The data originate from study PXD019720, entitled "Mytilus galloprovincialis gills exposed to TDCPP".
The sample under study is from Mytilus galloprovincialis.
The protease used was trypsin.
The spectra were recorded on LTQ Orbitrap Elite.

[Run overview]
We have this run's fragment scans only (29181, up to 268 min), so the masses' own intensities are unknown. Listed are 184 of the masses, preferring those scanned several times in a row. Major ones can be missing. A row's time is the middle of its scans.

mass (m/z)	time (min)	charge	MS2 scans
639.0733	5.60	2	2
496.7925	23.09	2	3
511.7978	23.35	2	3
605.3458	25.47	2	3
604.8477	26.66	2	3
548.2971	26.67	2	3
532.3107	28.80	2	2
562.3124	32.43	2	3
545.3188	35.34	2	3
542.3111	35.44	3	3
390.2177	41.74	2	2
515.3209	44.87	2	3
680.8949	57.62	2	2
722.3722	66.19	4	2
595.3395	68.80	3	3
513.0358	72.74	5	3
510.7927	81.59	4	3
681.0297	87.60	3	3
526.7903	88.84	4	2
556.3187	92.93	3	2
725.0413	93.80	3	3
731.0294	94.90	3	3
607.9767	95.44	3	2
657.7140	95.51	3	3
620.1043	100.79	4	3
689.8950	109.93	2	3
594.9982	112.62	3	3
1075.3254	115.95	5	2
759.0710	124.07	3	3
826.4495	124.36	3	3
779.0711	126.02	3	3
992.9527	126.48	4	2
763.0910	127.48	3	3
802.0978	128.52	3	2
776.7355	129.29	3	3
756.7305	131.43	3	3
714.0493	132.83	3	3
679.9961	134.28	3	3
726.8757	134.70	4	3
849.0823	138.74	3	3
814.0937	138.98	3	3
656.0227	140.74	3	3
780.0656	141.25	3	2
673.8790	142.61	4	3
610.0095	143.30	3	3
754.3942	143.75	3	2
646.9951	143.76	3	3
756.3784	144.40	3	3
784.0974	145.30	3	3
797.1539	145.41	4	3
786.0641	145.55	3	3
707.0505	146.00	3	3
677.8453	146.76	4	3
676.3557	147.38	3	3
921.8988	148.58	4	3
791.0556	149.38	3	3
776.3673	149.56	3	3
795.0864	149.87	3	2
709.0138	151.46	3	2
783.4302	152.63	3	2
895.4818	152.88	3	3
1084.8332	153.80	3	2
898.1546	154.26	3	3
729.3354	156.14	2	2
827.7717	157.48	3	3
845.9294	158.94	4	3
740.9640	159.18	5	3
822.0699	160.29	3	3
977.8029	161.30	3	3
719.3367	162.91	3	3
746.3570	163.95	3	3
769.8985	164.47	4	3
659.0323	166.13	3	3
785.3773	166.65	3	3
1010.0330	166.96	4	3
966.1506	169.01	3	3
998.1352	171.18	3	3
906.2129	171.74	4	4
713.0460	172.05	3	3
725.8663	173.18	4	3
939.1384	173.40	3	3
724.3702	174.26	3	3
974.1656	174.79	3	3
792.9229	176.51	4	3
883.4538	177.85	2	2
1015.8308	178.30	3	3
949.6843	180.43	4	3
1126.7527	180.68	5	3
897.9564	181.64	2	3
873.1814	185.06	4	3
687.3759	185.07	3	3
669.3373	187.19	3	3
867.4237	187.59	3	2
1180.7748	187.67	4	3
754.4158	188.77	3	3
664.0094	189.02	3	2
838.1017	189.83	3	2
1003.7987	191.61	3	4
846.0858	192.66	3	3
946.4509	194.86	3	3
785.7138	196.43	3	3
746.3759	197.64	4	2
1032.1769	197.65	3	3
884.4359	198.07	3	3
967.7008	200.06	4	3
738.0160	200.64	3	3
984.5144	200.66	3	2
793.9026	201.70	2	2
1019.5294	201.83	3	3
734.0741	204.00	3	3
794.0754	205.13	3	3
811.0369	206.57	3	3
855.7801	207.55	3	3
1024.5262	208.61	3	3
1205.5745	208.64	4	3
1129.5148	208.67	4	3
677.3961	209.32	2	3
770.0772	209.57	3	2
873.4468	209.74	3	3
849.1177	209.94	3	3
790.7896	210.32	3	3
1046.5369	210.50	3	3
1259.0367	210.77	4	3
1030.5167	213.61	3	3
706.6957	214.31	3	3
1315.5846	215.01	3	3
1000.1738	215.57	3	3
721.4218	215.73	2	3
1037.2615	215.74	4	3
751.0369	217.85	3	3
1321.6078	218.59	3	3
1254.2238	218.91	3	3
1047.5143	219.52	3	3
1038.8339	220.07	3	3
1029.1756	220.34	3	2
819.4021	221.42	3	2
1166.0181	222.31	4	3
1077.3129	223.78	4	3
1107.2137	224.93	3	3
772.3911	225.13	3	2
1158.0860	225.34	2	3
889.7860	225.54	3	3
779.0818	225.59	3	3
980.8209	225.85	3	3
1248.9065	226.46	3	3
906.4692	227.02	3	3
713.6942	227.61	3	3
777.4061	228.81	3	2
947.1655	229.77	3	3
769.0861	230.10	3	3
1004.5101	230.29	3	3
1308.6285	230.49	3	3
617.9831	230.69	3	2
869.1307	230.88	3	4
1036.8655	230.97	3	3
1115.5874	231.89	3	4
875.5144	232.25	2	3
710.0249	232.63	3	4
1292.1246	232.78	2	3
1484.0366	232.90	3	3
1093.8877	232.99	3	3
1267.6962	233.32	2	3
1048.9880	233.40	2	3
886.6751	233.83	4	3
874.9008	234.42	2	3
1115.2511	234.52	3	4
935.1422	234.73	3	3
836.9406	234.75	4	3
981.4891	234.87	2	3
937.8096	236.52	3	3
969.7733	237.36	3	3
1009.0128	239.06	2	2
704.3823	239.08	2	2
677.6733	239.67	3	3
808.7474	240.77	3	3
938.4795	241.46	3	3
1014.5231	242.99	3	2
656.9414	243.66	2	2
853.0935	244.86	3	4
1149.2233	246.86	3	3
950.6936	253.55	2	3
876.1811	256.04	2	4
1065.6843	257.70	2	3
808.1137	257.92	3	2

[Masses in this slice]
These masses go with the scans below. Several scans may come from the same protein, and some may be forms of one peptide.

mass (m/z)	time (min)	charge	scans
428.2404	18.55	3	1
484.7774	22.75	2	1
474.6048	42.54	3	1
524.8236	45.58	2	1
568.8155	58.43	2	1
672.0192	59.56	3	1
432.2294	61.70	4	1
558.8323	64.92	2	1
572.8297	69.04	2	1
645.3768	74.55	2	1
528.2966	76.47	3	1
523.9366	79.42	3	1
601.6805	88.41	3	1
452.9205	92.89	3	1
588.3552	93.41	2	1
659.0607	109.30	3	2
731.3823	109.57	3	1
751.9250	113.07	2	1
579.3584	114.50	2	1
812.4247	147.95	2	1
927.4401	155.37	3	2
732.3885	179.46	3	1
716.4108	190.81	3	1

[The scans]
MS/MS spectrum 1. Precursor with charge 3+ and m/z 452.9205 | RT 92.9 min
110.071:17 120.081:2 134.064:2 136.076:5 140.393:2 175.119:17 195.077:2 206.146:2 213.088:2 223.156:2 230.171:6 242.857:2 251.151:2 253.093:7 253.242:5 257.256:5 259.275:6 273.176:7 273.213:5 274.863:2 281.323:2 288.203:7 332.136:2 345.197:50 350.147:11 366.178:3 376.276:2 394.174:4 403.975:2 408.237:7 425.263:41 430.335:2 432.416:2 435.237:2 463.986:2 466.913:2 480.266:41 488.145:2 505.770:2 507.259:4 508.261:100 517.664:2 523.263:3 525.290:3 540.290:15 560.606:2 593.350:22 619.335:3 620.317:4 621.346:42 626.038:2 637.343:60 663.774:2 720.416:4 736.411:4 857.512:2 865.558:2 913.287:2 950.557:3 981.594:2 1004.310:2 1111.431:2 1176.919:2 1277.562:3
Fragment annotation:
m/z 175.119: y_1 +R
m/z 288.203: y_2 +L
m/z 425.263: y_3 +H
m/z 540.290: y_4 +D
m/z 637.343: y_5 +P
m/z 736.411: y_6 +V
m/z 345.197: b_1 +(tmt)-D
m/z 508.261: b_2 +Y
m/z 621.346: b_3 +I
m/z 720.416: b_4 +V
m/z 408.237: y_3-NH3
m/z 523.263: y_4-NH3
m/z 619.335: y_5-H2O
m/z 620.317: y_5-NH3
m/z 480.266: a_2
m/z 593.350: a_3
m/z 213.088: PD internal
m/z 223.156: HL-CO internal
m/z 251.151: HL internal
m/z 253.093: DH internal
m/z 350.147: PDH internal
m/z 366.178: DHL internal
m/z 110.071: immonium H
m/z 136.076: immonium Y
m/z 230.171: whole tag
Hits:
#1 (tmt)-DYIVPDHLR, firm, 99%
From: Cilia- and flagella-associated protein 44 (MGAL_10B009366, A0A8B6HGZ8)

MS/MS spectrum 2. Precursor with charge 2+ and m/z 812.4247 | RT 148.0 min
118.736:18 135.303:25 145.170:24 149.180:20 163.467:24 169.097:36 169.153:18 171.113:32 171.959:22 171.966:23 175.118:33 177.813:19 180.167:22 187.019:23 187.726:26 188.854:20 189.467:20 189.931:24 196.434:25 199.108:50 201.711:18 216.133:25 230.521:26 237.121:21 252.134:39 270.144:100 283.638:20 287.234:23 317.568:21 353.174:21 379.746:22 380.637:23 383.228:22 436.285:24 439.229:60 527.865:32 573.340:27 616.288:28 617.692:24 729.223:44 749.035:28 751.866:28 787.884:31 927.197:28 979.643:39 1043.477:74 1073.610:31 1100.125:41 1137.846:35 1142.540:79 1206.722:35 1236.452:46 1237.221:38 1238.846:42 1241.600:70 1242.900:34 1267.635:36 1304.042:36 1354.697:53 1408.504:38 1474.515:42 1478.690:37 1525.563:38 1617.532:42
Fragment annotation:
m/z 175.118: y_1 +R
m/z 439.229: y_3 +TY
m/z 1043.477: y_9
m/z 1142.540: y_10 +V
m/z 1241.600: y_11 +V
m/z 1354.697: y_12 +L
m/z 199.108: b_2 +TP
m/z 270.144: b_3 +A
m/z 383.228: b_4 +L
m/z 252.134: b_3-H2O
m/z 171.113: a_2
Hits:
#1 TPALVVGMTSLDTYR, firm, 99%
From: H-type lectin domain-containing protein (MGAL_10B088974, A0A8B6FPG5)

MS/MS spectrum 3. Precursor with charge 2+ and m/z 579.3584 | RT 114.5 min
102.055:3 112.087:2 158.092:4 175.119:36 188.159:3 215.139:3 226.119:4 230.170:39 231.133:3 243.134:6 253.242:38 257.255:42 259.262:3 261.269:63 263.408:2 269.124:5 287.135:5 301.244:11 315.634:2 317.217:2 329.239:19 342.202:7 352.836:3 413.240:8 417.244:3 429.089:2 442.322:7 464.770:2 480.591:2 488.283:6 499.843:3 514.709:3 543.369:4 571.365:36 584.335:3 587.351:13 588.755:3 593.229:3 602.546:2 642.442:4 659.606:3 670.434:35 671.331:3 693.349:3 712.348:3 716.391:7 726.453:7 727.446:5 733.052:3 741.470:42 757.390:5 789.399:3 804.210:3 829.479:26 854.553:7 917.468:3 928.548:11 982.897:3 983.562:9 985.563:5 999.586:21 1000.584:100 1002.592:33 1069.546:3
Fragment annotation:
m/z 175.119: y_1 +R
m/z 417.244: y_3 +IE
m/z 488.283: y_4 +A
m/z 587.351: y_5 +V
m/z 716.391: y_6 +E
m/z 829.479: y_7 +I
m/z 329.239: b_1 +(tmt)-V
m/z 442.322: b_2 +I
m/z 571.365: b_3 +E
m/z 670.434: b_4 +V
m/z 741.470: b_5 +A
m/z 854.553: b_6 +I
m/z 158.092: y_1-NH3
m/z 287.135: y_2-NH3
m/z 301.244: a_1
m/z 543.369: a_3
m/z 642.442: a_4
m/z 342.202: IEV internal
m/z 413.240: IEVA internal
m/z 102.055: immonium E
m/z 112.087: immonium R-NH3
m/z 230.170: whole tag
Hits:
#1 (tmt)-VIEVAIER, firm, 99%
From: Glutamine synthetase (MGAL_10B038405, A0A8B6F225)

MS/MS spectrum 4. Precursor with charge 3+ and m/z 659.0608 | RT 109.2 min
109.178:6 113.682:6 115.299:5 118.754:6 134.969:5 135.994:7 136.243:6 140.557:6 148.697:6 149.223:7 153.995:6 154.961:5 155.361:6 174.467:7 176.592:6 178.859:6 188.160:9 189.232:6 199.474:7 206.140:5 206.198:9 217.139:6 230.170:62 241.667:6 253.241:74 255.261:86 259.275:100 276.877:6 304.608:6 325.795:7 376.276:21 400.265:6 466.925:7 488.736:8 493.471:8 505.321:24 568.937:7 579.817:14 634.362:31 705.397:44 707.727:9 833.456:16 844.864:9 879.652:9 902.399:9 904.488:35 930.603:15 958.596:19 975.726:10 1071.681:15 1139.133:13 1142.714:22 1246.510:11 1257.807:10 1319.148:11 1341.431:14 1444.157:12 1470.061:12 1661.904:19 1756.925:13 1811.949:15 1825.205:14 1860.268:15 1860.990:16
Fragment annotation:
m/z 376.276: y_1 +K(tmt)
m/z 505.321: y_2 +E
m/z 634.362: y_3 +E
m/z 705.397: y_4 +A
m/z 833.456: y_5 +Q
m/z 904.488: y_6 +A
m/z 958.596: b_4
m/z 1071.681: b_5 +I
m/z 1142.714: b_6 +A
m/z 930.603: a_4
m/z 230.170: whole tag
Hits:
#1 (tmt)-K(tmt)LEEIAQAEEK(tmt), firm, 99%
From: DUF4200 domain-containing protein (MGAL_10B056107, A0A8B6DZX5)

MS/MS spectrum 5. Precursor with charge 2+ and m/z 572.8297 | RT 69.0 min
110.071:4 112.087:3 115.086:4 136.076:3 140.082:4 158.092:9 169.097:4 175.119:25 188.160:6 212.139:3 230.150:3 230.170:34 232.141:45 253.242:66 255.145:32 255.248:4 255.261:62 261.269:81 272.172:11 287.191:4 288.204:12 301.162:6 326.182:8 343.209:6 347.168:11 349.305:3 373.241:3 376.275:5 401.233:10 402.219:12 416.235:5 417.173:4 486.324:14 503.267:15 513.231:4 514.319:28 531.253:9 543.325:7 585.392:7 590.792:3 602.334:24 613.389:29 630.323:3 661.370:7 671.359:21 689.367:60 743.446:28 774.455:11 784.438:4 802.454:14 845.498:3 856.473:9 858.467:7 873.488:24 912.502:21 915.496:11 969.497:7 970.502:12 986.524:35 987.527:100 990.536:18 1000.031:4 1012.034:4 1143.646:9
Fragment annotation:
m/z 175.119: y_1 +R
m/z 272.172: y_2 +P
m/z 343.209: y_3 +A
m/z 543.325: y_5 +SI
m/z 743.446: y_7 +TV
m/z 858.467: y_8 +D
m/z 287.191: b_1 +(tmt)-G
m/z 402.219: b_2 +D
m/z 503.267: b_3 +T
m/z 602.334: b_4 +V
m/z 689.367: b_5 +S
m/z 802.454: b_6 +I
m/z 873.488: b_7 +A
m/z 158.092: y_1-NH3
m/z 255.145: y_2-NH3
m/z 326.182: y_3-NH3
m/z 671.359: b_5-H2O
m/z 784.438: b_6-H2O
m/z 661.370: a_5
m/z 774.455: a_6
m/z 845.498: a_7
m/z 112.087: immonium R-NH3
m/z 230.170: whole tag
Hits:
#1 (tmt)-GDTVSIAPR, firm, 99%
From: Calponin-homology (CH) domain-containing protein (MGAL_10B049291, A0A8B6DES3)

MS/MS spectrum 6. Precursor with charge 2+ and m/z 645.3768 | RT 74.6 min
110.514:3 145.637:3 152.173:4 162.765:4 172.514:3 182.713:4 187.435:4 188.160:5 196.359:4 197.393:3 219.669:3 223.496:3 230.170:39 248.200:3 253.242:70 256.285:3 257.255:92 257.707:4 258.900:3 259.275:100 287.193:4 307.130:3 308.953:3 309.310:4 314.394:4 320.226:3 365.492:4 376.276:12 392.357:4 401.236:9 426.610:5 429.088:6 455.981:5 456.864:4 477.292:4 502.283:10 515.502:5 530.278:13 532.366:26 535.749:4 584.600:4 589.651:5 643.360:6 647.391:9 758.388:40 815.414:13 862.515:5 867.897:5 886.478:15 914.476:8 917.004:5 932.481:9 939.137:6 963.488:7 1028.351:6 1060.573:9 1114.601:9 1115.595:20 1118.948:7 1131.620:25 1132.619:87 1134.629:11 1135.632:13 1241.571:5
Fragment annotation:
m/z 376.276: y_1 +K(tmt)
m/z 532.366: y_3 +GV
m/z 647.391: y_4 +D
m/z 502.283: y_7++ +NEI
m/z 287.193: b_1 +(tmt)-G
m/z 401.236: b_2 +N
m/z 530.278: b_3 +E
m/z 643.360: b_4 +I
m/z 758.388: b_5 +D
m/z 815.414: b_6 +G
m/z 914.476: b_7 +V
m/z 886.478: a_7
m/z 230.170: whole tag
Hits:
#1 (tmt)-GNEIDGVK(tmt), firm, 99%
From: Myosin I (MGAL_10B026150, A0A8B6C0N6)

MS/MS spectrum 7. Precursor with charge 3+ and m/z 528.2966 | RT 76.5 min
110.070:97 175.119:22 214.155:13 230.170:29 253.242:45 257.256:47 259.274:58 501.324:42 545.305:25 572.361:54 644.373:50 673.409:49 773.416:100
Fragment annotation:
m/z 175.119: y_1 +R
m/z 545.305: y_4 +EQL
m/z 644.373: y_5 +V
m/z 773.416: y_6 +E
m/z 501.324: b_3 +(tmt)-GLT
m/z 572.361: b_4 +A
m/z 673.409: b_5 +T
m/z 110.070: immonium H
m/z 230.170: whole tag
Hits:
#1 (tmt)-GLTATHEVEQLR, firm, 99%
From: Retinoid X receptor alpha (MGAL_10B092503, A0A8B6BRQ6)

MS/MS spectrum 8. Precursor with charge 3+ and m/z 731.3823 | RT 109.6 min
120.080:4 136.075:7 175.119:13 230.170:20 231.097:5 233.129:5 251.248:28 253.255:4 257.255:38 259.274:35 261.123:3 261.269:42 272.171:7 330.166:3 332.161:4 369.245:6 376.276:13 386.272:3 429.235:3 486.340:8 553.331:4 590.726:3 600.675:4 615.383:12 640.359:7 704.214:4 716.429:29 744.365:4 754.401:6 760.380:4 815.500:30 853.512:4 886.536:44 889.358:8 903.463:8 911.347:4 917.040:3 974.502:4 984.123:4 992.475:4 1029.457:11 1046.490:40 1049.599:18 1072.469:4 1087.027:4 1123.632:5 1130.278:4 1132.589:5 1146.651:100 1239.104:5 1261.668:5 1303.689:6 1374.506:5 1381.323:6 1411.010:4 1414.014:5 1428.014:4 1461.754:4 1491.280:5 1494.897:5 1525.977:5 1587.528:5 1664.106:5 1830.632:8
Fragment annotation:
m/z 175.119: y_1 +R
m/z 486.340: y_4 +VIV
m/z 615.383: y_5 +E
m/z 716.429: y_6 +T
m/z 815.500: y_7 +V
m/z 886.536: y_8 +A
m/z 1049.599: y_9 +Y
m/z 1146.651: y_10 +P
m/z 1261.668: y_11 +D
m/z 386.272: b_1 +(tmt)-R
m/z 1046.490: b_7
m/z 553.331: b_3-NH3
m/z 640.359: b_4-NH3
m/z 754.401: b_5-NH3
m/z 1029.457: b_7-NH3
m/z 231.097: TE internal
m/z 233.129: PY-CO internal
m/z 261.123: PY internal
m/z 330.166: VTE internal
m/z 332.161: PYA internal
m/z 429.235: VTEV internal
m/z 136.075: immonium Y
m/z 230.170: whole tag
Hits:
#1 (tmt)-RPSSNC(cam)DPYAVTEVIVR, firm, 99%
From: Glutamine synthetase (MGAL_10B038405, A0A8B6F225)

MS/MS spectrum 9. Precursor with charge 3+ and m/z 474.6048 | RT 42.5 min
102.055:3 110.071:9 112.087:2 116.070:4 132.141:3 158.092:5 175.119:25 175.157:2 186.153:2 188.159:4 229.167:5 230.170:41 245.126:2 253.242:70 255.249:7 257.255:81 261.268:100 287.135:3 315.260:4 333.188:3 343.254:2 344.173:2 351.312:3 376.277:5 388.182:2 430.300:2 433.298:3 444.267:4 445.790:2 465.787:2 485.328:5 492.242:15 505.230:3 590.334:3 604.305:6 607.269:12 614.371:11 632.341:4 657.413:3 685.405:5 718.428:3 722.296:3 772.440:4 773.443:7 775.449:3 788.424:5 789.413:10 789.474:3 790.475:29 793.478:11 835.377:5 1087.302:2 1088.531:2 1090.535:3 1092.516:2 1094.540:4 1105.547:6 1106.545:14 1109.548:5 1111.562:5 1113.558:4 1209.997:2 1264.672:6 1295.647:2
Fragment annotation:
m/z 175.119: y_1 +R
m/z 492.242: y_4 +STE
m/z 607.269: y_5 +D
m/z 722.296: y_6 +D
m/z 835.377: y_7 +L
m/z 465.787: b_4++
m/z 158.092: y_1-NH3
m/z 287.135: y_2-NH3
m/z 388.182: y_3-NH3
m/z 102.055: immonium E
m/z 112.087: immonium R-NH3
m/z 230.170: whole tag
Hits:
#1 (tmt)-K(tmt)LDDSTER, good, 90%
From: Band 7 domain-containing protein (MGAL_10B077415, A0A8B6D7Q7)

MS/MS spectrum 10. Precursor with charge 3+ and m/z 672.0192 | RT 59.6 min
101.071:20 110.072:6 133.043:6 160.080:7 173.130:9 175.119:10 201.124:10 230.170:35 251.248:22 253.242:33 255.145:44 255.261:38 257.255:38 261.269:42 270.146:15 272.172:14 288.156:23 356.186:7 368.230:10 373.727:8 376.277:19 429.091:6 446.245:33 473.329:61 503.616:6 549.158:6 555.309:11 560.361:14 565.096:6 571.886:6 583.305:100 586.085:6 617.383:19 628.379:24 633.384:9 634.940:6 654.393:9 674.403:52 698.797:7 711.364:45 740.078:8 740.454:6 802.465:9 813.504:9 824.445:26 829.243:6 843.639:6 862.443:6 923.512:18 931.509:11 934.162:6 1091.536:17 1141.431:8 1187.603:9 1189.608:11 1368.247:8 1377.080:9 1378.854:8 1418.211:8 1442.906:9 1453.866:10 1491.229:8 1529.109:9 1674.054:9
Fragment annotation:
m/z 376.277: y_1 +K(tmt)
m/z 473.329: y_2 +P
m/z 560.361: y_3 +S
m/z 617.383: y_4 +G
m/z 674.403: y_5 +G
m/z 802.465: y_6 +Q
m/z 931.509: y_7 +E
m/z 1091.536: y_8 +C(cam)
m/z 446.245: b_2 +(tmt)-TD
m/z 583.305: b_3 +H
m/z 711.364: b_4 +Q
m/z 356.186: b_4++
m/z 824.445: b_5 +I
m/z 923.512: b_6 +V
m/z 272.172: y_3-NH3++
m/z 555.309: a_3
m/z 101.071: immonium Q
m/z 110.072: immonium H
m/z 133.043: immonium C(cam)
m/z 230.170: whole tag
Hits:
#1 (tmt)-TDHQIVC(cam)EQGGSPK(tmt), firm, 99%
From: Calponin-homology (CH) domain-containing protein (MGAL_10B049291, A0A8B6DES3)

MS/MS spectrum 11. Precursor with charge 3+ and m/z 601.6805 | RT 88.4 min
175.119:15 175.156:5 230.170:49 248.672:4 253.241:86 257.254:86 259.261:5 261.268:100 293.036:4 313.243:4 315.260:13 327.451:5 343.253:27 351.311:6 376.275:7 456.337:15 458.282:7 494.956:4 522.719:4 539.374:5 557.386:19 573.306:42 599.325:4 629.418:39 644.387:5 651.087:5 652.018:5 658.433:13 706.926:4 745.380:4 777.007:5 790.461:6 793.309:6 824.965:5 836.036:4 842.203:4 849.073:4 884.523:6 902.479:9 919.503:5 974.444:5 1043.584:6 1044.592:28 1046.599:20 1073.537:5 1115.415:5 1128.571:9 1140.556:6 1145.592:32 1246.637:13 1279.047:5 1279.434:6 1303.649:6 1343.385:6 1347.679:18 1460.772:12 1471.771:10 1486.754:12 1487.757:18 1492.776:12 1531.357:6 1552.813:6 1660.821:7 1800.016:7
Fragment annotation:
m/z 175.119: y_1 +R
m/z 790.461: y_4 +EK(tmt)E
m/z 919.503: y_5 +E
m/z 1145.592: y_7 +PE
m/z 573.306: y_7++
m/z 1246.637: y_8 +T
m/z 1347.679: y_9 +T
m/z 1460.772: y_10 +L
m/z 343.253: b_1 +(tmt)-L
m/z 456.337: b_2 +L
m/z 557.386: b_3 +T
m/z 658.433: b_4 +T
m/z 884.523: b_6 +PE
m/z 644.387: y_3-NH3
m/z 902.479: y_5-NH3
m/z 1128.571: y_7-NH3
m/z 539.374: b_3-H2O
m/z 315.260: a_1
m/z 230.170: whole tag
Hits:
#1 (tmt)-LLTTPEEEK(tmt)ER, firm, 99%
From: Dynein regulatory complex protein 10 (MGAL_10B024129, A0A8B6FYM7)

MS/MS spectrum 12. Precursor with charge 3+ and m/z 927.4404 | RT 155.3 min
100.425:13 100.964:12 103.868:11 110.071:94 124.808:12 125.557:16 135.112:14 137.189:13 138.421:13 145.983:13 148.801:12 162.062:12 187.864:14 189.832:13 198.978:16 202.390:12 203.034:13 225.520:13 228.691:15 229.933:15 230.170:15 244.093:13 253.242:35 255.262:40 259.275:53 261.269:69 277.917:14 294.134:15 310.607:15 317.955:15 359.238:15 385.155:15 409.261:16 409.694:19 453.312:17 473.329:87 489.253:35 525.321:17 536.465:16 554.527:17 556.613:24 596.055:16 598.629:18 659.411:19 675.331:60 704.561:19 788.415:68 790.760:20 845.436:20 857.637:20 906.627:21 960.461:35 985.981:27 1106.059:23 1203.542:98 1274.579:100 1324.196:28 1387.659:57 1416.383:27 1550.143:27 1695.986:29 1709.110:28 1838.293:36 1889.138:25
Fragment annotation:
m/z 473.329: y_2 +PK(tmt)
m/z 489.253: b_3 +(tmt)-GSD
m/z 675.331: b_4 +W
m/z 788.415: b_5 +L
m/z 845.436: b_6 +G
m/z 960.461: b_7 +D
m/z 1203.542: b_9 +QD
m/z 1274.579: b_10 +A
m/z 1387.659: b_11 +I
m/z 110.071: immonium H
m/z 230.170: whole tag
Hits:
#1 (tmt)-GSDWLGDQDAIHYMC(cam)EEAPK(tmt), good, 90%
From: Succinate dehydrogenase (Ubiquinone) flavoprotein subunit (MGAL_10B018239, A0A8B6D2H6)

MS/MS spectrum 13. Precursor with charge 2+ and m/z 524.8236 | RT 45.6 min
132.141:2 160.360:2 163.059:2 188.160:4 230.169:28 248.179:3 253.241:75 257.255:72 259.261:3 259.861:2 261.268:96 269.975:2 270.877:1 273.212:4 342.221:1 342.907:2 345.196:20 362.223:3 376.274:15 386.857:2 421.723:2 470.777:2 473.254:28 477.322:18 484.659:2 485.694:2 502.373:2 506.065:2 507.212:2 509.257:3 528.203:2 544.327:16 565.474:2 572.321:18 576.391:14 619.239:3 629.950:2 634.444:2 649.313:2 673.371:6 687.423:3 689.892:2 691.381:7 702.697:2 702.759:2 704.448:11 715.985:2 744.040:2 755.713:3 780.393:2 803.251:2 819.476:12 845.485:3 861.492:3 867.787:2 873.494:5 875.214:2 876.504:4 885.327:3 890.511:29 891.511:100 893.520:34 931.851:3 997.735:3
Fragment annotation: no assignments
Hits: unidentified

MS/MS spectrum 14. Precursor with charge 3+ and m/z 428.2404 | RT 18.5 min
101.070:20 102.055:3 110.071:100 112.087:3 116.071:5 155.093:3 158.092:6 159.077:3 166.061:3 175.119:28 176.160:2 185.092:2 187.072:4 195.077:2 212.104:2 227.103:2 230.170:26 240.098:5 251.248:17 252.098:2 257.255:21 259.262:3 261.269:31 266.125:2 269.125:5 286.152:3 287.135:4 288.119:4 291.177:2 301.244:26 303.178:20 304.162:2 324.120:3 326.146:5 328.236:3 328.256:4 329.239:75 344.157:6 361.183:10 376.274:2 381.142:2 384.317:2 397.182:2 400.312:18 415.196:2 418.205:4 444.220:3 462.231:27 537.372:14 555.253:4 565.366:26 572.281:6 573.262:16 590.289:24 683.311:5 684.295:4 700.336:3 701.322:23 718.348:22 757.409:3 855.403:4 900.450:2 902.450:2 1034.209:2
Fragment annotation:
m/z 175.119: y_1 +R
m/z 304.162: y_2 +E
m/z 361.183: y_3 +G
m/z 462.231: y_4 +T
m/z 590.289: y_5 +Q
m/z 718.348: y_6 +Q
m/z 855.403: y_7 +H
m/z 329.239: b_1 +(tmt)-V
m/z 565.366: b_3 +VH
m/z 158.092: y_1-NH3
m/z 286.152: y_2-H2O
m/z 287.135: y_2-NH3
m/z 344.157: y_3-NH3
m/z 444.220: y_4-H2O
m/z 572.281: y_5-H2O
m/z 573.262: y_5-NH3
m/z 700.336: y_6-H2O
m/z 701.322: y_6-NH3
m/z 301.244: a_1
m/z 400.312: a_2
m/z 537.372: a_3
m/z 159.077: TG internal
m/z 187.072: GE internal
m/z 266.125: HQ internal
m/z 288.119: TGE internal
m/z 415.196: QQTG internal
m/z 101.070: immonium Q
m/z 102.055: immonium E
m/z 110.071: immonium H
m/z 112.087: immonium R-NH3
m/z 230.170: whole tag
Hits:
#1 (tmt)-VVHQQTGER, firm, 99%
From: Myosin I (MGAL_10B026150, A0A8B6C0N6)

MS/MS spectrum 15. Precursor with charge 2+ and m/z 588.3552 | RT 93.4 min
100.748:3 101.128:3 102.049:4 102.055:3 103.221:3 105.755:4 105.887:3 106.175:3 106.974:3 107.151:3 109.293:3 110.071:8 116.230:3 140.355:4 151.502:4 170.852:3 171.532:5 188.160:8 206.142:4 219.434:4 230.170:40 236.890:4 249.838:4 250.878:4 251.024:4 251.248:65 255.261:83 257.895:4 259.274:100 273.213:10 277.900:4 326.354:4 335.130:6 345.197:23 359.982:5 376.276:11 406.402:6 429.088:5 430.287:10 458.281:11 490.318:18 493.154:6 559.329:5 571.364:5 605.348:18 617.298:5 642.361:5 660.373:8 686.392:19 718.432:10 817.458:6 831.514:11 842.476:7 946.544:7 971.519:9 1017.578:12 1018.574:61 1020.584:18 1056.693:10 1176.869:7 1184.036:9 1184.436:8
Fragment annotation:
m/z 376.276: y_1 +K(tmt)
m/z 490.318: y_3 +GG
m/z 605.348: y_4 +D
m/z 718.432: y_5 +I
m/z 831.514: y_6 +I
m/z 345.197: b_1 +(tmt)-D
m/z 458.281: b_2 +I
m/z 571.364: b_3 +I
m/z 686.392: b_4 +D
m/z 430.287: a_2
m/z 230.170: whole tag
Hits:
#1 (tmt)-DIIDGGK(tmt), good, 95%
From: ADP-ribosylation factor-like protein 6 (MGAL_10B038969, A0A8B6FX86)

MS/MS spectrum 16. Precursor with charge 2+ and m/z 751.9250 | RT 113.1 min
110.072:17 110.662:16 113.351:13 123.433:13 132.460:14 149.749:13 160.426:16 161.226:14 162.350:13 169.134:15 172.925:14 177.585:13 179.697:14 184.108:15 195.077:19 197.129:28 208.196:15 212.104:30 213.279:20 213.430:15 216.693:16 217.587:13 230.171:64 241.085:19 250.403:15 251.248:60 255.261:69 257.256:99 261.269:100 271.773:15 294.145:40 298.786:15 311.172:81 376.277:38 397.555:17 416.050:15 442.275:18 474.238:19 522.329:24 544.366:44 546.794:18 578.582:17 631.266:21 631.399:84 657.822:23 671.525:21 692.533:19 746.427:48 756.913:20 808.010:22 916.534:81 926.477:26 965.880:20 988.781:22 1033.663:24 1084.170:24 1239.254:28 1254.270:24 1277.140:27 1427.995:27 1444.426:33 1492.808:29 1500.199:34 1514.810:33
Fragment annotation:
m/z 376.277: y_1 +K(tmt)
m/z 544.366: y_3 +PA
m/z 631.399: y_4 +S
m/z 746.427: y_5 +D
m/z 916.534: y_7 +GL
m/z 212.104: b_2 +NP
m/z 311.172: b_3 +V
m/z 474.238: b_4 +Y
m/z 195.077: b_2-NH3
m/z 294.145: b_3-NH3
m/z 184.108: a_2
m/z 230.171: whole tag
Hits:
#1 NPVYIGLDSPAK(tmt), firm, 99%
From: Band 7 domain-containing protein (MGAL_10B077415, A0A8B6D7Q7)

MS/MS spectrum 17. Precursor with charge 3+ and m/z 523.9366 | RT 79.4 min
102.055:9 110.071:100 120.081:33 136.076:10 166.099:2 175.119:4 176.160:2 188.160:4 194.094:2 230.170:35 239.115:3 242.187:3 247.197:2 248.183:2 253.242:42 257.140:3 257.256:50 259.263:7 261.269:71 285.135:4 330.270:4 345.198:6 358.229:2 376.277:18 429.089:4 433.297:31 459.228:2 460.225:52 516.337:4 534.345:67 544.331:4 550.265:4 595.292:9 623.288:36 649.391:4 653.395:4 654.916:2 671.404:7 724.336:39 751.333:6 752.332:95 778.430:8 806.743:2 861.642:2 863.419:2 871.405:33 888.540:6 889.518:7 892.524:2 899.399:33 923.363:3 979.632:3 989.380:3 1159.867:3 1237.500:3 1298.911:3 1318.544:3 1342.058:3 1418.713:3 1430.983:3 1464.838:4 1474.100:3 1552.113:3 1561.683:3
Fragment annotation:
m/z 376.277: y_1 +K(tmt)
m/z 433.297: y_2 +G
m/z 534.345: y_3 +T
m/z 671.404: y_4 +H
m/z 345.198: b_1 +(tmt)-D
m/z 460.225: b_2 +D
m/z 623.288: b_3 +Y
m/z 752.332: b_4 +E
m/z 899.399: b_5 +F
m/z 516.337: y_3-H2O
m/z 653.395: y_4-H2O
m/z 595.292: a_3
m/z 724.336: a_4
m/z 871.405: a_5
m/z 239.115: HT internal
m/z 257.140: FH-CO internal
m/z 285.135: FH internal
m/z 102.055: immonium E
m/z 110.071: immonium H
m/z 120.081: immonium F
m/z 136.076: immonium Y
m/z 230.170: whole tag
Hits:
#1 (tmt)-DDYEFHTGK(tmt), firm, 99%
From: Leucyl aminopeptidase (MGAL_10B063438, A0A8B6EFR5)

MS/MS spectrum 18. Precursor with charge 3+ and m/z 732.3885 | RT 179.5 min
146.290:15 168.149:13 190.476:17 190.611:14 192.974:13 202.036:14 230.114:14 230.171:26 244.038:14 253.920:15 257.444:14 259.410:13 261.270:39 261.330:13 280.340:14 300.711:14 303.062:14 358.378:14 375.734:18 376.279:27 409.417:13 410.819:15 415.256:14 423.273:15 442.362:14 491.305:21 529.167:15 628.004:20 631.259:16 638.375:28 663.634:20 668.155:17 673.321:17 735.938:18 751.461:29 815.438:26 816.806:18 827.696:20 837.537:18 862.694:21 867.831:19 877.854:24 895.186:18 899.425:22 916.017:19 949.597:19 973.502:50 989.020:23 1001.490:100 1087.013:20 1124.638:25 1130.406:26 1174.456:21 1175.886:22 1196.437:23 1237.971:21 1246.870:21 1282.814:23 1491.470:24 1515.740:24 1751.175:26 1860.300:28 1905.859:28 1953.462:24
Fragment annotation:
m/z 376.279: y_1 +K(tmt)
m/z 491.305: y_2 +D
m/z 638.375: y_3 +F
m/z 751.461: y_4 +L
m/z 815.438: b_5
m/z 230.171: whole tag
Hits:
#1 (tmt)-ILDEDGEVSQELFDK(tmt), good, 90%
From: Calcium-transporting ATPase (MGAL_10B079547, A0A8B6CYD5)

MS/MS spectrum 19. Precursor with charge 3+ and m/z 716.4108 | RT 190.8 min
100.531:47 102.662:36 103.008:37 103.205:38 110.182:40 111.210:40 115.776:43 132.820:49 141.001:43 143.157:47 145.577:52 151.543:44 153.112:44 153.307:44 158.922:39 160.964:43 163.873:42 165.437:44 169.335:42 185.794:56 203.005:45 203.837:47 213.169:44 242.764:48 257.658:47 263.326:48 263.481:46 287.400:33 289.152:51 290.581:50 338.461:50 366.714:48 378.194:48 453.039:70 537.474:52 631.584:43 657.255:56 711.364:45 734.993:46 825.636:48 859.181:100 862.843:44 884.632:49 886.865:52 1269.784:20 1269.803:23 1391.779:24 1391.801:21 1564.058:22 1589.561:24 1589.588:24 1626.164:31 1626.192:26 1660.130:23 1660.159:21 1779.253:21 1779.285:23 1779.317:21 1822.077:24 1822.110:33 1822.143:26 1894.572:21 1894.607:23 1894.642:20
Fragment annotation: no assignments
Hits: none found

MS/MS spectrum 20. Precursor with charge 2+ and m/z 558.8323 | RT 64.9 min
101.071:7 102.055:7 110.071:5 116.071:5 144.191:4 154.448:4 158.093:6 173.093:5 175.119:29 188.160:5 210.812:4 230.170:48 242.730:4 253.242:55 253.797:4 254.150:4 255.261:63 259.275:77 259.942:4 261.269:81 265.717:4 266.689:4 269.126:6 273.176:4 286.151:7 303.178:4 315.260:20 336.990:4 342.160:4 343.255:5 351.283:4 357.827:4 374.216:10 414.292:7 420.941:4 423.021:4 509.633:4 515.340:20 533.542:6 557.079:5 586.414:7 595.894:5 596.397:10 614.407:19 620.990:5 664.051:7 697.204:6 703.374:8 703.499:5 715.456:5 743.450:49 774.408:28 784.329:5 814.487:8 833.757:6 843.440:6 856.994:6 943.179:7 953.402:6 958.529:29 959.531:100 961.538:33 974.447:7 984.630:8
Fragment annotation:
m/z 175.119: y_1 +R
m/z 303.178: y_2 +Q
m/z 374.216: y_3 +A
m/z 703.374: y_6 +TVE
m/z 774.408: y_7 +A
m/z 343.255: b_1 +(tmt)-I
m/z 414.292: b_2 +A
m/z 515.340: b_3 +T
m/z 614.407: b_4 +V
m/z 743.450: b_5 +E
m/z 814.487: b_6 +A
m/z 158.093: y_1-NH3
m/z 286.151: y_2-NH3
m/z 596.397: b_4-H2O
m/z 315.260: a_1
m/z 586.414: a_4
m/z 715.456: a_5
m/z 101.071: immonium Q
m/z 102.055: immonium E
m/z 230.170: whole tag
Hits:
#1 (tmt)-IATVEAQR, firm, 99%
From: Dynein regulatory complex protein 10 (MGAL_10B024129, A0A8B6FYM7)

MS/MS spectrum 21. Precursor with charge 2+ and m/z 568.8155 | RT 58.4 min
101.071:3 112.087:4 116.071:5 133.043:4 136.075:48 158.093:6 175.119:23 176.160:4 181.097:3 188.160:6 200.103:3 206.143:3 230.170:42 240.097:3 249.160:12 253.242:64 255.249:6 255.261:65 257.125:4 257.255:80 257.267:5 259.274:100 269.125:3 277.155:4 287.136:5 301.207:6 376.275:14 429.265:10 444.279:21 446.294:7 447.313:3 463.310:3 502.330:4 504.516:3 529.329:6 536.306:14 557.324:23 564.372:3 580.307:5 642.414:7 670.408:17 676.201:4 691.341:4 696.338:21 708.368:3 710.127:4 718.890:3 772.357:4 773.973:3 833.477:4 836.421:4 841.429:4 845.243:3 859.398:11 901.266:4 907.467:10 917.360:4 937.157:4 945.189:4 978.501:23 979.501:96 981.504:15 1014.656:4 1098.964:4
Fragment annotation:
m/z 175.119: y_1 +R
m/z 580.307: y_4 +LYE
m/z 708.368: y_5 +Q
m/z 836.421: y_6 +Q
m/z 301.207: b_1 +(tmt)-A
m/z 429.265: b_2 +Q
m/z 557.324: b_3 +Q
m/z 670.408: b_4 +L
m/z 833.477: b_5 +Y
m/z 158.093: y_1-NH3
m/z 287.136: y_2-NH3
m/z 691.341: y_5-NH3
m/z 529.329: a_3
m/z 642.414: a_4
m/z 101.071: immonium Q
m/z 112.087: immonium R-NH3
m/z 136.075: immonium Y
m/z 230.170: whole tag
Hits:
#1 (tmt)-AQQLYER, firm, 99%
From: SCP domain-containing protein (MGAL_10B089594, A0A8B6ETA0)

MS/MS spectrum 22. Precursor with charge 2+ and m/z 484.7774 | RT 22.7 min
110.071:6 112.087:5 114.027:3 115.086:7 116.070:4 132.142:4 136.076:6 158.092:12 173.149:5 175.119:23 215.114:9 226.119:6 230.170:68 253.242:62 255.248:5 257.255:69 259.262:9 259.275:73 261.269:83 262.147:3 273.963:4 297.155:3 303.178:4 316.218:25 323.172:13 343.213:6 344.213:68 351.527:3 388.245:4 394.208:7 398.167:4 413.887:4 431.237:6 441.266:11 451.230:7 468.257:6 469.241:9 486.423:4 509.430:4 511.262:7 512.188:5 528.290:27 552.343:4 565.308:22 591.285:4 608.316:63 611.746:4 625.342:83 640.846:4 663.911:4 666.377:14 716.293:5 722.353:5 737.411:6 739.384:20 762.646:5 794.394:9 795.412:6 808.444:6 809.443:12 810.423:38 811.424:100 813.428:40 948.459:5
Fragment annotation:
m/z 175.119: y_1 +R
m/z 303.178: y_3 +AG
m/z 431.237: y_4 +Q
m/z 528.290: y_5 +P
m/z 625.342: y_6 +P
m/z 344.213: b_1 +(tmt)-N
m/z 441.266: b_2 +P
m/z 666.377: b_4 +PQ
m/z 737.411: b_5 +A
m/z 158.092: y_1-NH3
m/z 215.114: y_2-NH3
m/z 511.262: y_5-NH3
m/z 608.316: y_6-NH3
m/z 316.218: a_1
m/z 297.155: PQA internal
m/z 323.172: PPQ internal
m/z 394.208: PPQA internal
m/z 451.230: PPQAG internal
m/z 112.087: immonium R-NH3
m/z 230.170: whole tag
Hits:
#1 (tmt)-NPPQAGR, firm, 99%
From: Polyadenylate-binding protein (MGAL_10B050146, A0A8B6FFL0)

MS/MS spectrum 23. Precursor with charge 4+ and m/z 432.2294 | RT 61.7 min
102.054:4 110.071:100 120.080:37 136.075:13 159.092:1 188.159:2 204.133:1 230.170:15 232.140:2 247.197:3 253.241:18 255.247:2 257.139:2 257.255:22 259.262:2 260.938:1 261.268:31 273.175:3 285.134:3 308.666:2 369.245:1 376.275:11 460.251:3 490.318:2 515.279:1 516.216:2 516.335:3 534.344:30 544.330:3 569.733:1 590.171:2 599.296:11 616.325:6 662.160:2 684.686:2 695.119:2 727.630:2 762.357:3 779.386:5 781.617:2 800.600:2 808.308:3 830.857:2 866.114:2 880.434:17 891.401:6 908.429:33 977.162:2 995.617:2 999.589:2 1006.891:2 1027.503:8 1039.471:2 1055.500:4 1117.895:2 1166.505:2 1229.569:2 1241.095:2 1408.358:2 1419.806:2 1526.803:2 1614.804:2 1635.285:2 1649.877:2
Compared with scan 17, this peptide measures about 156.10 Da heavier. Shared peaks include that scan's y_1 and y_3. Moved by the same mass: that scan's b_2 to 616.325 (b_3 here), b_3 to 779.386 (b_4 here), b_4 to 908.429 (b_5 here), b_5 to 1055.500 (b_6 here).
Fragment annotation:
m/z 376.275: y_1 +K(tmt)
m/z 534.344: y_3 +TG
m/z 616.325: b_3 +(tmt)-RDD
m/z 308.666: b_3++
m/z 779.386: b_4 +Y
m/z 908.429: b_5 +E
m/z 1055.500: b_6 +F
m/z 516.335: y_3-H2O
m/z 599.296: b_3-NH3
m/z 762.357: b_4-NH3
m/z 891.401: b_5-NH3
m/z 880.434: a_5
m/z 1027.503: a_6
m/z 257.139: FH-CO internal
m/z 285.134: FH internal
m/z 102.054: immonium E
m/z 110.071: immonium H
m/z 120.080: immonium F
m/z 136.075: immonium Y
m/z 230.170: whole tag
Hits:
#1 (tmt)-RDDYEFHTGK(tmt), firm, 99%
From: Leucyl aminopeptidase (MGAL_10B063438, A0A8B6EFR5)

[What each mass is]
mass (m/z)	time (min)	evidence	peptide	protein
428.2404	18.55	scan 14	(tmt)-VVHQQTGER	Myosin I (A0A8B6C0N6)
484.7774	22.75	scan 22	(tmt)-NPPQAGR	Polyadenylate-binding protein (A0A8B6FFL0)
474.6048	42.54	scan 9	(tmt)-K(tmt)LDDSTER	Band 7 domain-containing protein (A0A8B6D7Q7)
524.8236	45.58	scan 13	not assigned	-
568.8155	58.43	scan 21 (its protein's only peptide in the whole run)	(tmt)-AQQLYER	SCP domain-containing protein (A0A8B6ETA0) (rests on one peptide)
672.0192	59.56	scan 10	(tmt)-TDHQIVC(cam)EQGGSPK(tmt)	Calponin-homology (CH) domain-containing protein (A0A8B6DES3)
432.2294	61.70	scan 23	(tmt)-RDDYEFHTGK(tmt)	Leucyl aminopeptidase (A0A8B6EFR5)
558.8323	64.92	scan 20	(tmt)-IATVEAQR	Dynein regulatory complex protein 10 (A0A8B6FYM7)
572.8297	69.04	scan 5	(tmt)-GDTVSIAPR	Calponin-homology (CH) domain-containing protein (A0A8B6DES3)
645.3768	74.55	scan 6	(tmt)-GNEIDGVK(tmt)	Myosin I (A0A8B6C0N6)
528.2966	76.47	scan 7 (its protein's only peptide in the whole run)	(tmt)-GLTATHEVEQLR	Retinoid X receptor alpha (A0A8B6BRQ6) (rests on one peptide)
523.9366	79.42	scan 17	(tmt)-DDYEFHTGK(tmt)	Leucyl aminopeptidase (A0A8B6EFR5)
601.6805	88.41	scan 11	(tmt)-LLTTPEEEK(tmt)ER	Dynein regulatory complex protein 10 (A0A8B6FYM7)
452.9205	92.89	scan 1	(tmt)-DYIVPDHLR	Cilia- and flagella-associated protein 44 (A0A8B6HGZ8)
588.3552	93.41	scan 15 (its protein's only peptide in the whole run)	(tmt)-DIIDGGK(tmt)	ADP-ribosylation factor-like protein 6 (A0A8B6FX86) (rests on one peptide)
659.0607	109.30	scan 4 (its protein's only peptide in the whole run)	(tmt)-K(tmt)LEEIAQAEEK(tmt)	DUF4200 domain-containing protein (A0A8B6DZX5) (rests on one peptide)
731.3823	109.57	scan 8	(tmt)-RPSSNC(cam)DPYAVTEVIVR	Glutamine synthetase (A0A8B6F225)
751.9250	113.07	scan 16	NPVYIGLDSPAK(tmt)	Band 7 domain-containing protein (A0A8B6D7Q7)
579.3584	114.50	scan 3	(tmt)-VIEVAIER	Glutamine synthetase (A0A8B6F225)
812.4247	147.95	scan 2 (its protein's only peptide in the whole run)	TPALVVGMTSLDTYR	H-type lectin domain-containing protein (A0A8B6FPG5) (rests on one peptide)
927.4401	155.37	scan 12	(tmt)-GSDWLGDQDAIHYMC(cam)EEAPK(tmt)	Succinate dehydrogenase (Ubiquinone) flavoprotein subunit (A0A8B6D2H6)
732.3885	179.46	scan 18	(tmt)-ILDEDGEVSQELFDK(tmt)	Calcium-transporting ATPase (A0A8B6CYD5)
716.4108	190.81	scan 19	not assigned	-

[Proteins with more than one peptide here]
- Scans 3 and 8: 2 peptides of Glutamine synthetase (MGAL_10B038405, A0A8B6F225). These scans cover residues 294-301 and 366-382 of its 388 residues.
- Scans 5 and 10: 2 peptides of Calponin-homology (CH) domain-containing protein (MGAL_10B049291, A0A8B6DES3). These scans cover residues 1435-1448 and 1923-1931 of its 2784 residues.
- Scans 6 and 14: 2 peptides of Myosin I (MGAL_10B026150, A0A8B6C0N6). These scans cover residues 905-913 and 1369-1376 of its 1721 residues.
- Scans 9 and 16: 2 peptides of Band 7 domain-containing protein (MGAL_10B077415, A0A8B6D7Q7). These scans cover residues 47-54 and 288-299 of its 303 residues.
- Scans 11 and 20: 2 peptides of Dynein regulatory complex protein 10 (MGAL_10B024129, A0A8B6FYM7). These scans cover residues 58-65 and 266-276 of its 502 residues.
- Scans 17 and 23: 2 peptides of Leucyl aminopeptidase (MGAL_10B063438, A0A8B6EFR5). These scans cover residues 429-438 of its 518 residues.